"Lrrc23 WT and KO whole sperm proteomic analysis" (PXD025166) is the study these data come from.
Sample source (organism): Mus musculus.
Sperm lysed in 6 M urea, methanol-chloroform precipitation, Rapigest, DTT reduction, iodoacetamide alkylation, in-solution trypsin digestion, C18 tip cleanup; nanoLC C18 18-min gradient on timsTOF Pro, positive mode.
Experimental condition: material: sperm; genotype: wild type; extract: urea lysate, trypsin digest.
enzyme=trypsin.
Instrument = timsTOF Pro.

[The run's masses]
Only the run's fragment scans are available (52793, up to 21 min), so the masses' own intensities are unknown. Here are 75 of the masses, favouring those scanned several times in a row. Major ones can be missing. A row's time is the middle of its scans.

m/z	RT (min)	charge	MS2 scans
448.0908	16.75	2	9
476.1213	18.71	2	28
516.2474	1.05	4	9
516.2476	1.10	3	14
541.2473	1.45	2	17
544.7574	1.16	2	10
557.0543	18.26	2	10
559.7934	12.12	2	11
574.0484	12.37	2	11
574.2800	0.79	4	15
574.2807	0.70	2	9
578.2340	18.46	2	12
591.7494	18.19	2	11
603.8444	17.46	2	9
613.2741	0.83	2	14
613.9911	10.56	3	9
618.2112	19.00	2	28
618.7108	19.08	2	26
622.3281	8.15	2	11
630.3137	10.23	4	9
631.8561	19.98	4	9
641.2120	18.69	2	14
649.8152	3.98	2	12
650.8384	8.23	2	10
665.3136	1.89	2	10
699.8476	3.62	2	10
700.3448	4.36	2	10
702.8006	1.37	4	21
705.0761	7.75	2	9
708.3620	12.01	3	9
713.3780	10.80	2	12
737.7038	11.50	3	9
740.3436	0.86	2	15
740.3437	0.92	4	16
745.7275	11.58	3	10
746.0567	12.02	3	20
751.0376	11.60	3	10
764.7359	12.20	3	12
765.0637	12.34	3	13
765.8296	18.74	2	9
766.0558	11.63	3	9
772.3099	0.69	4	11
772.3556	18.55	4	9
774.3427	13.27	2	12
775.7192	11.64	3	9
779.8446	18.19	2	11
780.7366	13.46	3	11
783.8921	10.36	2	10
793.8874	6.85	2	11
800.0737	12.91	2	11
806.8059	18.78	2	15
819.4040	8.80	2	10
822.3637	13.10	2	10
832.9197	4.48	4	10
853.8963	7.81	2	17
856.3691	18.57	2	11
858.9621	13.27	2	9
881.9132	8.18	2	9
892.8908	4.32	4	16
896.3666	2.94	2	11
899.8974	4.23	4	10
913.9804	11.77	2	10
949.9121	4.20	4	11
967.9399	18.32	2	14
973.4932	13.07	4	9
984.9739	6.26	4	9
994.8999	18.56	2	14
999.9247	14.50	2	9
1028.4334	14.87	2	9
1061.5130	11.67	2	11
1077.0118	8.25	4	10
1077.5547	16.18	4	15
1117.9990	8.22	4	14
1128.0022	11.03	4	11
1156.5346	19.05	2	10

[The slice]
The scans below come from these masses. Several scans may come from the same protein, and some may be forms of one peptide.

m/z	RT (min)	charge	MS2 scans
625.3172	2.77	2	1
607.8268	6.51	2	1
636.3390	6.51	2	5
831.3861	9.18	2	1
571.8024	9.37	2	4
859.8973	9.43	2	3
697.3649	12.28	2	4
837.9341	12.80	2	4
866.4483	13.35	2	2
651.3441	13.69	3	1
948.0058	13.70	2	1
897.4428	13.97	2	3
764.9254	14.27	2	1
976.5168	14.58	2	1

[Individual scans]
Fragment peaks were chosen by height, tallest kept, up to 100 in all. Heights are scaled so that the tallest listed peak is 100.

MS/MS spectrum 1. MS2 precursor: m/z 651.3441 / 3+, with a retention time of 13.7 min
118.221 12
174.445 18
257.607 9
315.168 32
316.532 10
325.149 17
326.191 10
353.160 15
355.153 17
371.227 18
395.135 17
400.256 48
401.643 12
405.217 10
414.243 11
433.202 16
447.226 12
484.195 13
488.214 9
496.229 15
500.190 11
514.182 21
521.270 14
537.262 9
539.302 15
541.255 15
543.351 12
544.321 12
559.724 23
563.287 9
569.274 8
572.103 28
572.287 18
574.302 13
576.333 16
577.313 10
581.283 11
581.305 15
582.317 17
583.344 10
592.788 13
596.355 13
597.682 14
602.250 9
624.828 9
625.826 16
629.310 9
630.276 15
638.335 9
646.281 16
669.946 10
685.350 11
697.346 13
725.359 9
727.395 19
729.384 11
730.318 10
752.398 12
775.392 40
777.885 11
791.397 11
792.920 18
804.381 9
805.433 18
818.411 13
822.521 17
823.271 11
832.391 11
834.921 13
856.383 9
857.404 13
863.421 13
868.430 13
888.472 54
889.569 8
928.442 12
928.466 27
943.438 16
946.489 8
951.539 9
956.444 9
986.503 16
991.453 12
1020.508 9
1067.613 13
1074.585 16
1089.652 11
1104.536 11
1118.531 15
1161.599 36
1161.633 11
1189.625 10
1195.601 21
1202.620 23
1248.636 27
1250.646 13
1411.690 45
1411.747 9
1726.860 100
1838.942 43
First choice: ILGSGIYSSSVLHGM[Carbamidomethyl]VFK (confidence 55%) / ILGSGIYSSSVLH[Carbamidomethyl]GMVFK (confidence 15%)
Localization is not certain.
Peak annotations (best match):
- 371.227: b4
- 496.229: internal LHGM[Carbamidomethyl]
- 581.305: y4
- 624.828: y11^2
- 638.335: y5
- 697.346: y12-H2O^2
- 775.392: y6
- 791.397: y14^2
- 834.921: y15^2
- 863.421: y16^2
- 888.472: y7
- 1074.585: y9
- 1161.599: y10
- 1248.636: y11
- 1411.690: y12
- 1838.942: y17

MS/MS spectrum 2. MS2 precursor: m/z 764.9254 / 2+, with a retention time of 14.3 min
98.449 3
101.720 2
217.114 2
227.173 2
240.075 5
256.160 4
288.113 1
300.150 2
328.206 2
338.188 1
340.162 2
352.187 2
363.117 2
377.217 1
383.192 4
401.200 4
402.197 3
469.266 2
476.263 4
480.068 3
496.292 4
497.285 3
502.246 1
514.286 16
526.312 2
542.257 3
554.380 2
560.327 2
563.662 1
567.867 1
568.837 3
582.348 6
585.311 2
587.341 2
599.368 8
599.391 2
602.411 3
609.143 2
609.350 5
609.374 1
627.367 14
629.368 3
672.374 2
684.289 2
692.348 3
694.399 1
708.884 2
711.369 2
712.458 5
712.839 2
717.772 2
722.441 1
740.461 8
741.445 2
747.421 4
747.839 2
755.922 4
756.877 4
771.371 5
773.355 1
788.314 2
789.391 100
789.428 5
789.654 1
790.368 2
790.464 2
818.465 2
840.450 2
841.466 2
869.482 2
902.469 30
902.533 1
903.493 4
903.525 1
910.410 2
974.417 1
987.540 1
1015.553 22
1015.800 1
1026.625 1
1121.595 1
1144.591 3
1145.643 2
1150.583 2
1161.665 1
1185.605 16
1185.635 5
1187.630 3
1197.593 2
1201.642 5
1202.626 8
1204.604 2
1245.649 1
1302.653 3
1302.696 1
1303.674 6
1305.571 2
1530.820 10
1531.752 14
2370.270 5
First choice: LLTGELLPTDGMIR (confidence 99%)
Peak annotations:
- 227.173: b2
- 401.200: internal LTGE
- 476.263: y4
- 514.286: b5
- 609.350: b6-H2O
- 627.367: b6
- 692.348: y6
- 712.458: a7
- 722.441: b7-H2O
- 740.461: b7
- 755.922: precursor-H2O^2
- 771.371: y7-H2O
- 789.391: y7
- 902.469: y8
- 1015.553: y9
- 1144.591: y10
- 1201.642: y11
- 1302.653: y12

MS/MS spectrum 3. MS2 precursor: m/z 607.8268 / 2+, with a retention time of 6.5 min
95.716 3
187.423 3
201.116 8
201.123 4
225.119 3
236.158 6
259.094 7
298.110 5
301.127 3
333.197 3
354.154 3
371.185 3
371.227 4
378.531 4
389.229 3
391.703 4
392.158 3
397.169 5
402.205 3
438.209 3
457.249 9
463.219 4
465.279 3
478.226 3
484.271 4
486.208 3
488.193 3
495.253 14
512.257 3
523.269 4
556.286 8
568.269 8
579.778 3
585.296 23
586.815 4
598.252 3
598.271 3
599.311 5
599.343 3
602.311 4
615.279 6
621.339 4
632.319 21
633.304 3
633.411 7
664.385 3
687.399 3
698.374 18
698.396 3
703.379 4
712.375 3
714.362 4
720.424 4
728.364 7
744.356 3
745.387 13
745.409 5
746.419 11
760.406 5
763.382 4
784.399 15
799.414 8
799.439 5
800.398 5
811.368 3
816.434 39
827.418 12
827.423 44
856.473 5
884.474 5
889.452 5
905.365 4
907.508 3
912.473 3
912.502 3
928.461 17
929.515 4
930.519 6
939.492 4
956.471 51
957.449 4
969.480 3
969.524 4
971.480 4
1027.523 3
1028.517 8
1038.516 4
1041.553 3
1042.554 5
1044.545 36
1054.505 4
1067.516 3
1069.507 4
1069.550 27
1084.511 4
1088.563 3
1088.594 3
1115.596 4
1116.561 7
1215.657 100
First choice: VADIALHYANK (confidence 99%)
Peak annotations:
- 478.226: y4-NH3
- 495.253: y4
- 599.311: precursor-NH3^2
- 615.279: y5-NH3
- 632.319: y5
- 728.364: y6-NH3
- 745.409: y6
- 799.414: y7-NH3
- 816.434: y7
- 912.502: y8-NH3
- 929.515: y8
- 1027.523: y9-NH3
- 1044.545: y9
- 1115.596: y10

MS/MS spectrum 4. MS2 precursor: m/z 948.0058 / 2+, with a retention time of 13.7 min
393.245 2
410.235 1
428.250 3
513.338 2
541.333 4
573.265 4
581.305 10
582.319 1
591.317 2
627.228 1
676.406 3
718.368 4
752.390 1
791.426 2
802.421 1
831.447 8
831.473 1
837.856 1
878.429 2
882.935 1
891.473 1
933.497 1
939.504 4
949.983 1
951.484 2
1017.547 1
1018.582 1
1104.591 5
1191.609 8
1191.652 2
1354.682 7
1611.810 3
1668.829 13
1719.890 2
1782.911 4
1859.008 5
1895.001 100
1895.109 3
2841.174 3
First choice: ILGSGIYSSSVLHGMVFK (confidence 99%)
Peak annotations:
- 393.245: y3
- 410.235: b5-H2O
- 428.250: b5
- 513.338: a6
- 541.333: b6
- 581.305: y5
- 718.368: y6
- 791.426: b8
- 831.447: y7
- 882.935: y17-NH3^2
- 891.473: y17^2
- 939.504: precursor-NH3^2
- 1017.547: y9
- 1104.591: y10
- 1191.609: y11
- 1354.682: y12
- 1611.810: y15
- 1668.829: y16
- 1895.001: precursor

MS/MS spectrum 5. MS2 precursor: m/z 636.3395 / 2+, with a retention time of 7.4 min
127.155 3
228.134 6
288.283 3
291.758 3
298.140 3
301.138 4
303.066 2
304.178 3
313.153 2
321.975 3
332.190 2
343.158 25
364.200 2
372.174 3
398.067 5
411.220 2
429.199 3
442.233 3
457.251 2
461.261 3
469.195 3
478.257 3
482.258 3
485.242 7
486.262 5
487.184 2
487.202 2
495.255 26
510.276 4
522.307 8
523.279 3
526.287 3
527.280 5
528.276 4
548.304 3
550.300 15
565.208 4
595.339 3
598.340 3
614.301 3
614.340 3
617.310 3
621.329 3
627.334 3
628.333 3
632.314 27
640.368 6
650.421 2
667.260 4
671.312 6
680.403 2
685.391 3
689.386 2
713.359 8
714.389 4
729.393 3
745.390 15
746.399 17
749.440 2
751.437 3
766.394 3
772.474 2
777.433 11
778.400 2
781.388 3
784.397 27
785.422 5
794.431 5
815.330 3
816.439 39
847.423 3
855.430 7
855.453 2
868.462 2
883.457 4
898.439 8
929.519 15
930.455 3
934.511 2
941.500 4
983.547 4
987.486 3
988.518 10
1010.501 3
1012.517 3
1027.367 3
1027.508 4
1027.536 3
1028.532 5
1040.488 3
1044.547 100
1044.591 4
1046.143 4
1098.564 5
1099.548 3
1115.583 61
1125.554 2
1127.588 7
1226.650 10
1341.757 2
Against scan 3, this peptide measures about 57.03 Da heavier. Recurring here: that scan's y4, y5, y7, y8, y9 and y10.
First choice: [Carbamidomethyl]-VADIALHYANK (confidence 80%)
Peak annotations:
- 228.134: b2
- 332.190: y3
- 343.158: b3
- 495.255: y4
- 527.280: b5
- 627.334: precursor-H2O^2
- 632.314: y5
- 640.368: b6
- 745.390: y6
- 777.433: b7
- 816.439: y7
- 929.519: y8
- 1027.508: y9-NH3
- 1044.547: y9
- 1098.564: y10-NH3
- 1115.583: y10
- 1125.554: b10

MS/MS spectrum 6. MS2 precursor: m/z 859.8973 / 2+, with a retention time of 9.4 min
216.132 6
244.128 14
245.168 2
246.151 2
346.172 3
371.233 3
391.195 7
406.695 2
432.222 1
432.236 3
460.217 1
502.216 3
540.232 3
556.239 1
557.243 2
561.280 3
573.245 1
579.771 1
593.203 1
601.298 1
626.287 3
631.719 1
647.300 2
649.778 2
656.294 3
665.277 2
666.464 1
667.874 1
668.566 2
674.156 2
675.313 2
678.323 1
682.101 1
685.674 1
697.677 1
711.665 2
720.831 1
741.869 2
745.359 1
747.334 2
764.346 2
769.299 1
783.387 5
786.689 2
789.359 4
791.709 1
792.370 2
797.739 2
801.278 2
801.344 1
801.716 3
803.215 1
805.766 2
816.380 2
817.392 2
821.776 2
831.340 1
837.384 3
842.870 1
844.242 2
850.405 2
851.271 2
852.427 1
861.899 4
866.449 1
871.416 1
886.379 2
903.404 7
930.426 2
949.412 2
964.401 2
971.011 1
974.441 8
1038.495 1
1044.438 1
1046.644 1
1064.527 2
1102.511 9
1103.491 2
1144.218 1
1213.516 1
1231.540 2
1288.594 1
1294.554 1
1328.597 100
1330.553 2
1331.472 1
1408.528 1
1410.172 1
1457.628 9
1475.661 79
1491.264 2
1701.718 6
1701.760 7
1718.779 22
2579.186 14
First choice: [Carbamidomethyl]-SVFPEQANNNEWAR (confidence 70%)
Peak annotations:
- 216.132: a2
- 244.128: b2
- 391.195: b3
- 432.236: y3
- 561.280: y4
- 656.294: y11-NH3^2
- 675.313: y5
- 745.359: b6
- 789.359: y6
- 816.380: b7
- 886.379: y7-NH3
- 903.404: y7
- 930.426: b8
- 974.441: y8
- 1102.511: y9
- 1213.516: y10-H2O
- 1231.540: y10
- 1328.597: y11
- 1457.628: y12-H2O
- 1475.661: y12
- 1718.779: precursor

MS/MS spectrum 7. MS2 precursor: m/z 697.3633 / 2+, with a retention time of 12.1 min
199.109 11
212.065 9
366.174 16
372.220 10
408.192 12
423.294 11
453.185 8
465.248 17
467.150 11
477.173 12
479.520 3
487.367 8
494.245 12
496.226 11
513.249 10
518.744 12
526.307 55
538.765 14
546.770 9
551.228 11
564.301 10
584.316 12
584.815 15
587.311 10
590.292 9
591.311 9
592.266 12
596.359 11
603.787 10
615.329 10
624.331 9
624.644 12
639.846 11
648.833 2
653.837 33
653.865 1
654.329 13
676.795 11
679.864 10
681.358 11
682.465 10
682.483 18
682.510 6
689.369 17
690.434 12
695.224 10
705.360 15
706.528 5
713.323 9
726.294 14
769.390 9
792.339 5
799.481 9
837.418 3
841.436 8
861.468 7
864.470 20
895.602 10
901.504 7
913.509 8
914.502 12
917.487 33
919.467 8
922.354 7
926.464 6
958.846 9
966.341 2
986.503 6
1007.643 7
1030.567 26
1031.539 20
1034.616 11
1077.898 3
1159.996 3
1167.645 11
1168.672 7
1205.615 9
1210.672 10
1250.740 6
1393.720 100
First choice: PEHIDIYHLTR (confidence 99%)
Peak annotations:
- 199.109: a2
- 366.174: internal HID
- 372.220: y3-NH3
- 494.245: b8-H2O^2
- 526.307: y4
- 584.316: y9^2
- 584.815: y9^2+i
- 592.266: b5
- 639.846: y10-H2O^2
- 648.833: y10^2
- 689.369: y5
- 705.360: b6
- 917.487: y7
- 1030.567: y8
- 1167.645: y9
- 1393.720: precursor

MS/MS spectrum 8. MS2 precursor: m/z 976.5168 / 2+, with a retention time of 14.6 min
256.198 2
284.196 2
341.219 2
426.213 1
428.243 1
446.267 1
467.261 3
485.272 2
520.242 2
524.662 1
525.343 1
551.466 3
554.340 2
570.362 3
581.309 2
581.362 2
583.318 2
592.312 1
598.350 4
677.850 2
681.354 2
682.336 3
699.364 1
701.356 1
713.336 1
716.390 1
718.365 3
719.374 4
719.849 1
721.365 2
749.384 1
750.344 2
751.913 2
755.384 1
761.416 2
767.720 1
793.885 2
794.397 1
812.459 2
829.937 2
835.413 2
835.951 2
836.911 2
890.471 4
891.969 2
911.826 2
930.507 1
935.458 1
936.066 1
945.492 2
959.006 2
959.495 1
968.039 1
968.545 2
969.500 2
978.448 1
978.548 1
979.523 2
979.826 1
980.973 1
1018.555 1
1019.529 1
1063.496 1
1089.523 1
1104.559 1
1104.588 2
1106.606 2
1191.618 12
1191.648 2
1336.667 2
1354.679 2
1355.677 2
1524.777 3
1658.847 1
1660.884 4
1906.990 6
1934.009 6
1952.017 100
Relative to scan 4, the neutral mass is about 57.02 Da heavier. Shared peaks include scan 4's y5, y6, y10, y11 and y12. Shifted by that mass: that scan's b5 to 485.272, b6 to 598.350.
First choice: [Carbamidomethyl]-ILGSGIYSSSVLHGMVFK (confidence 70%)
Peak annotations:
- 256.198: a2
- 284.196: b2
- 341.219: b3
- 428.243: b4
- 467.261: b5-H2O
- 485.272: b5
- 570.362: a6
- 581.309: y5
- 598.350: b6
- 677.850: y12^2
- 701.356: y6-NH3
- 718.365: y6
- 761.416: b7
- 829.937: b16^2
- 930.507: y8
- 1104.588: y10
- 1191.618: y11
- 1336.667: y12-H2O
- 1354.679: y12
- 1355.677: y12+i
- 1524.777: y14
- 1658.847: b16
- 1952.017: precursor

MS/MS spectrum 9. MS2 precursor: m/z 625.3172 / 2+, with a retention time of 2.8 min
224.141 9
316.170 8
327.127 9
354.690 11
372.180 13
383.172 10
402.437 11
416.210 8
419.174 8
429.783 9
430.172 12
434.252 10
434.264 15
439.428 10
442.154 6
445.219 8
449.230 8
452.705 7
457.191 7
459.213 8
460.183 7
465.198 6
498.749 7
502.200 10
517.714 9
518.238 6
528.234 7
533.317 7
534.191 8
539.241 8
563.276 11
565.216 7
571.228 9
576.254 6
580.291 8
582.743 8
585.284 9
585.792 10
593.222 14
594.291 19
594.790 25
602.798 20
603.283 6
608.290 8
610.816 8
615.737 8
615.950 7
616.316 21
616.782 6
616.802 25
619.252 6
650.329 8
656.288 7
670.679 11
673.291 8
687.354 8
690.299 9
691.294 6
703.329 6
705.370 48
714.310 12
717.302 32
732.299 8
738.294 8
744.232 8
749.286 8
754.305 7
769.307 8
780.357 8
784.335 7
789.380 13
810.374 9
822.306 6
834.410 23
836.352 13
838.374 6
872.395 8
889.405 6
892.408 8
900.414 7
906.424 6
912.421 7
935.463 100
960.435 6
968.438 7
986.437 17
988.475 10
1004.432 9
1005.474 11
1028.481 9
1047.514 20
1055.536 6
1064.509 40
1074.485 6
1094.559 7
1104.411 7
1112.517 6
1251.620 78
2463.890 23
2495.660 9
First choice: [Carbamidomethyl]-KETEGDVTSVK (confidence 80%) / K[Carbamidomethyl]ETEGDVTSVK (confidence 10%)
Localization is not certain.
Peak annotations (best match):
- 316.170: y6-NH3^2
- 416.210: b3
- 434.264: y4
- 459.213: b8^2
- 528.234: b4-NH3
- 616.316: precursor-H2O^2
- 616.802: precursor-NH3^2
- 687.354: y7-H2O
- 705.370: y7
- 717.302: b6
- 834.410: y8
- 935.463: y9
- 986.437: b9-H2O
- 1064.509: y10

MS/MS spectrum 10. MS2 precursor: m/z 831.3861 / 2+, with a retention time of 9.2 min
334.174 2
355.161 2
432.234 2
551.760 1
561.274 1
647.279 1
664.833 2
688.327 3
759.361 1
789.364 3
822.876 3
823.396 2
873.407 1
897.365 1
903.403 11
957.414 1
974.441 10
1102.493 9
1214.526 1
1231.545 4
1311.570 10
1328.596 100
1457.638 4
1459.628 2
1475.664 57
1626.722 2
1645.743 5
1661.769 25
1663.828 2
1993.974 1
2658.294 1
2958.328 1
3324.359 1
First choice: SVFPEQANNNEWAR (confidence 99%)
Peak annotations:
- 334.174: b3
- 355.161: internal PEQ
- 432.234: y3
- 551.760: y9^2
- 561.274: y4
- 688.327: b6
- 759.361: b7
- 789.364: y6
- 822.876: precursor-NH3^2
- 873.407: b8
- 903.403: y7
- 957.414: y8-NH3
- 974.441: y8
- 1102.493: y9
- 1214.526: y10-NH3
- 1231.545: y10
- 1311.570: y11-NH3
- 1328.596: y11
- 1457.638: y12-H2O
- 1475.664: y12
- 1661.769: precursor

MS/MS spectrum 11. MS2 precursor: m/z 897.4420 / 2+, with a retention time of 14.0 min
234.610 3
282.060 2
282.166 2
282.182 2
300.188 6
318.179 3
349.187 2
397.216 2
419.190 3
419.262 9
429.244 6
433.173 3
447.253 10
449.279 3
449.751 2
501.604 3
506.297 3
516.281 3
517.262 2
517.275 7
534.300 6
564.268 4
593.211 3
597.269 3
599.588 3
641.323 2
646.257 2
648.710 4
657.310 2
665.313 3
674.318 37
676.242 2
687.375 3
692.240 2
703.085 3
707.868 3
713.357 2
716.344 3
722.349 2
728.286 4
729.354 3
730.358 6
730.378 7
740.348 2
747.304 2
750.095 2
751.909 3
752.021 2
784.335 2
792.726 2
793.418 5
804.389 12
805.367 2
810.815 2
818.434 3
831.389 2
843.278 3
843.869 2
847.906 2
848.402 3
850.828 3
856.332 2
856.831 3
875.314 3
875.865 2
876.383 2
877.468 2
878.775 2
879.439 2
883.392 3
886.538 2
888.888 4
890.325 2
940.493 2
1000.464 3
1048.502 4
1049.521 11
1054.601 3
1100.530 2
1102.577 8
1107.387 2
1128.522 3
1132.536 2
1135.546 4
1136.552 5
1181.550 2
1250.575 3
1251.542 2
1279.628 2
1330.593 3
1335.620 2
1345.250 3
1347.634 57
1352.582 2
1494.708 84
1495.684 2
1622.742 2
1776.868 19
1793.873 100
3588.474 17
First choice: VSIFPDSGNFNVDNIR (confidence 99%)
Peak annotations:
- 282.182: b3-H2O
- 300.188: b3
- 419.262: a4
- 429.244: b4-H2O
- 447.253: b4
- 517.275: y4
- 641.323: b6-H2O
- 665.313: y12-H2O^2
- 674.318: y12^2
- 713.357: y6-NH3
- 730.378: y6
- 804.389: y14^2
- 847.906: y15^2
- 848.402: y15^2+i
- 877.468: y7
- 1048.502: y9
- 1135.546: y10
- 1136.552: y10+i
- 1250.575: y11
- 1330.593: y12-NH3
- 1347.634: y12
- 1494.708: y13
- 1793.873: precursor

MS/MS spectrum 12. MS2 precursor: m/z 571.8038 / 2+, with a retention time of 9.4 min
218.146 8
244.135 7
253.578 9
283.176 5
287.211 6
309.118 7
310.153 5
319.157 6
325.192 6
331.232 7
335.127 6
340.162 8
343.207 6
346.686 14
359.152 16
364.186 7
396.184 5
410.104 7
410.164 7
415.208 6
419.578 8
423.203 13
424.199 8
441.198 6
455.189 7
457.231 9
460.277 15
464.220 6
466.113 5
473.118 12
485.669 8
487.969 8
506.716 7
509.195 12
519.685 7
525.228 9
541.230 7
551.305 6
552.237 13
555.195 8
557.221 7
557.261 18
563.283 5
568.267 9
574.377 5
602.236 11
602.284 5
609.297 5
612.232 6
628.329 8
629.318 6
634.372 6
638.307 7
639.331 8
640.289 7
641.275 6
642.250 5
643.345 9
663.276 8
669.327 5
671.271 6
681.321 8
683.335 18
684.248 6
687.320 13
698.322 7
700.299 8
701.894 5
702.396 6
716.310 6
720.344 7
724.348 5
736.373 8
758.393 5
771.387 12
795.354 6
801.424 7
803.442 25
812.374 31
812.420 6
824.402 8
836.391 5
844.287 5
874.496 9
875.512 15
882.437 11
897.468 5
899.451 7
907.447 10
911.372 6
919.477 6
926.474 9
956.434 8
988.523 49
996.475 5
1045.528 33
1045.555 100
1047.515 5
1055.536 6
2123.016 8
First choice: PGGGATEIELAK (confidence 99%)
Peak annotations:
- 218.146: y2
- 331.232: y3
- 340.162: b5
- 359.152: internal GATE
- 423.203: b6-H2O
- 460.277: y4
- 552.237: b7-H2O
- 563.283: precursor-NH3^2
- 683.335: b8
- 702.396: y6
- 803.442: y7
- 812.374: b9
- 874.496: y8
- 907.447: b10-H2O
- 988.523: y10
- 996.475: b11
- 1045.555: y11

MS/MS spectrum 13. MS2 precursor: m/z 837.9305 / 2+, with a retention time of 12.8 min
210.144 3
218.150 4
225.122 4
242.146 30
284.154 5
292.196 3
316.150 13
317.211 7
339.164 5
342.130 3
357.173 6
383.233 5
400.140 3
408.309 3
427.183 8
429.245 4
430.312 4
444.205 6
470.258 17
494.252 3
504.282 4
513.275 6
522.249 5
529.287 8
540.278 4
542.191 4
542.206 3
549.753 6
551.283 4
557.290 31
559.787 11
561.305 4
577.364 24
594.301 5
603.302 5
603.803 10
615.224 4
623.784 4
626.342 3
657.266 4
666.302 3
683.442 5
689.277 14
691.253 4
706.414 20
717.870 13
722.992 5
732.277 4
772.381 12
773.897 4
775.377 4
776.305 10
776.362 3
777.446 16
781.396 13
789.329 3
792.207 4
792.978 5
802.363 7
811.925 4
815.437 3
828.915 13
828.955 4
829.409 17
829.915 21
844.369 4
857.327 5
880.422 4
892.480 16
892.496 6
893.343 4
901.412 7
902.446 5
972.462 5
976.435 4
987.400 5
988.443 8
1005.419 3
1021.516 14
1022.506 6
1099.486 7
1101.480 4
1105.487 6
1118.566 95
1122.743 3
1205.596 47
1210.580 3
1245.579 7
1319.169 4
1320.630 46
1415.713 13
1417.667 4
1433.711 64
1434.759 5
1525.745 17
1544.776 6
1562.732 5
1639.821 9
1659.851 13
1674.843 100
First choice: LQLDSPEDAEFIVAK (confidence 99%)
Peak annotations:
- 218.150: y2
- 225.122: b2-NH3
- 242.146: b2
- 316.150: internal LDS
- 317.211: y3
- 342.130: internal PED
- 357.173: internal QLD
- 444.205: internal QLDS
- 470.258: b4
- 542.206: internal PEDAE
- 551.283: y10-NH3^2
- 557.290: b5
- 559.787: y10^2
- 577.364: y5
- 594.301: y11-H2O^2
- 603.302: y11^2
- 689.277: internal PEDAEF
- 706.414: y6
- 772.381: y14-H2O^2
- 777.446: y7
- 781.396: y14^2
- 828.915: precursor-H2O^2
- 829.409: precursor-NH3^2
- 829.915: precursor-NH3^2+i
- 892.480: y8
- 1021.516: y9
- 1118.566: y10
- 1205.596: y11
- 1320.630: y12
- 1415.713: y13-H2O
- 1433.711: y13
- 1674.843: precursor

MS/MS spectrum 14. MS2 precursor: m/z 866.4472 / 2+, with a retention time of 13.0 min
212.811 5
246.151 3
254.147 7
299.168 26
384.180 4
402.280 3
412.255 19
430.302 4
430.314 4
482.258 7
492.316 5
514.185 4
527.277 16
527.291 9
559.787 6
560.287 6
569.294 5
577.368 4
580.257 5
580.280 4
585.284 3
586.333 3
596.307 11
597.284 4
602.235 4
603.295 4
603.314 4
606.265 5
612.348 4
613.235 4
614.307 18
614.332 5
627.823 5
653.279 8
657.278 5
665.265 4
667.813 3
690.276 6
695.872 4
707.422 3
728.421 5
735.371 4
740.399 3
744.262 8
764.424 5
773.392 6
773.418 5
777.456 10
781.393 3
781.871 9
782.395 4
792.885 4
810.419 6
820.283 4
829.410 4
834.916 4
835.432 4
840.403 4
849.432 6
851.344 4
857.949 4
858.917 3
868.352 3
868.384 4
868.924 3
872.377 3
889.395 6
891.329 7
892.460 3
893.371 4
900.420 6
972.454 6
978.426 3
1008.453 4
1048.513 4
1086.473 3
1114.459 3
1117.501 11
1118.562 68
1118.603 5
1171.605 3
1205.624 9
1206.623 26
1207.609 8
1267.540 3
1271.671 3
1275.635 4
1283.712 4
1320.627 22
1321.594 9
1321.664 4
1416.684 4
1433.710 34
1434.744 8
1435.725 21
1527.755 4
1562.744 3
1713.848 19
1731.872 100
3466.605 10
Relative to scan 13, this peptide measures about 57.03 Da heavier. Recurring here: that scan's y7, y8, y10, y10^2, y11^2, y12, y13 and y14^2.
First choice: [Carbamidomethyl]-LQLDSPEDAEFIVAK (confidence 90%)
Peak annotations:
- 299.168: b2
- 412.255: b3
- 430.302: y4
- 527.277: b4
- 559.787: y10^2
- 560.287: y10^2+i
- 577.368: y5
- 596.307: b5-H2O
- 597.284: b5-NH3
- 603.314: y11^2
- 614.307: b5
- 777.456: y7
- 781.393: y14^2
- 840.403: b7
- 892.460: y8
- 1008.453: b9-H2O
- 1118.562: y10
- 1205.624: y11
- 1320.627: y12
- 1416.684: y13-NH3
- 1433.710: y13
- 1731.872: precursor

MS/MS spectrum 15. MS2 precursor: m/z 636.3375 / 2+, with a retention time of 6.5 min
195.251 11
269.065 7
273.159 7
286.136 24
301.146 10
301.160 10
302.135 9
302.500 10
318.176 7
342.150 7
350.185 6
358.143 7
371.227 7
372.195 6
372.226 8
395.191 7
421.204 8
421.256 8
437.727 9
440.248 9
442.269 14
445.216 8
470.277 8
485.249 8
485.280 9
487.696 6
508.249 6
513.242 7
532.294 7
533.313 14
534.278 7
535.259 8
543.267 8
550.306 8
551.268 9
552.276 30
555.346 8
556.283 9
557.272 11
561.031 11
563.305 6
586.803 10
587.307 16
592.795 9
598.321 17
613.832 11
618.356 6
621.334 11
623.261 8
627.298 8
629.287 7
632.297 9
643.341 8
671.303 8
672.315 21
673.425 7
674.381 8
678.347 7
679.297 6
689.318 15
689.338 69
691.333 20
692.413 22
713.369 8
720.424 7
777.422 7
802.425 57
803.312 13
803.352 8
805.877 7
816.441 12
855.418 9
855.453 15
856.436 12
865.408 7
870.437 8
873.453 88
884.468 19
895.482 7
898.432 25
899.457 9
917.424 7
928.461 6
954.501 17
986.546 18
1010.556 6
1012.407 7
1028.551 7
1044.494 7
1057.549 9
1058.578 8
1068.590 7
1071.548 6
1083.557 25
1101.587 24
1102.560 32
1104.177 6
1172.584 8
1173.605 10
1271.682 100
First choice: no reliable match

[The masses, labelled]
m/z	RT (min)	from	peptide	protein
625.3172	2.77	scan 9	[Carbamidomethyl]-KETEGDVTSVK (site uncertain)	Cct8
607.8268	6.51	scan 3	VADIALHYANK	Cct8
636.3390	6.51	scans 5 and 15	[Carbamidomethyl]-VADIALHYANK (uncertain)	Cct8, if the peptide is right
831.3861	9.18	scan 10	SVFPEQANNNEWAR	Psmd3
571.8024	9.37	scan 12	PGGGATEIELAK	Cct8
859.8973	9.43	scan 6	[Carbamidomethyl]-SVFPEQANNNEWAR (uncertain)	Psmd3, if the peptide is right
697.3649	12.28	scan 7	PEHIDIYHLTR	Abcf2
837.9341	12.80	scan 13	LQLDSPEDAEFIVAK	Psmd3
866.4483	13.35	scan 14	[Carbamidomethyl]-LQLDSPEDAEFIVAK	Psmd3
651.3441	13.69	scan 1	ILGSGIYSSSVLHGM[Carbamidomethyl]VFK (uncertain)	Cct8, if the peptide is right
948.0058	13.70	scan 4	ILGSGIYSSSVLHGMVFK	Cct8
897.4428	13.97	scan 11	VSIFPDSGNFNVDNIR	Cct8
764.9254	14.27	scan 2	LLTGELLPTDGMIR	Abcf2
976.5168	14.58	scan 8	[Carbamidomethyl]-ILGSGIYSSSVLHGMVFK (uncertain)	Cct8, if the peptide is right

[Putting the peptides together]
- Scans 2 and 7: 2 peptides of ATP-binding cassette sub-family F member 2 (Abcf2, Q99LE6). These scans cover residues 144-154 and 447-460 of its 628 residues.
- Scans 3, 4, 9, 11 and 12: 5 peptides of T-complex protein 1 subunit theta (Cct8, P42932). These scans cover residues 188-203, 207-235, 297-307 and 410-421 of its 548 residues. Scans 1, 5 and 8 may belong here too.
- Scans 10, 13 and 14: 2 peptides of 26S proteasome non-ATPase regulatory subunit 3 (Psmd3, P14685). These scans cover residues 270-283 and 422-436 of its 530 residues. Scan 6 may belong here too.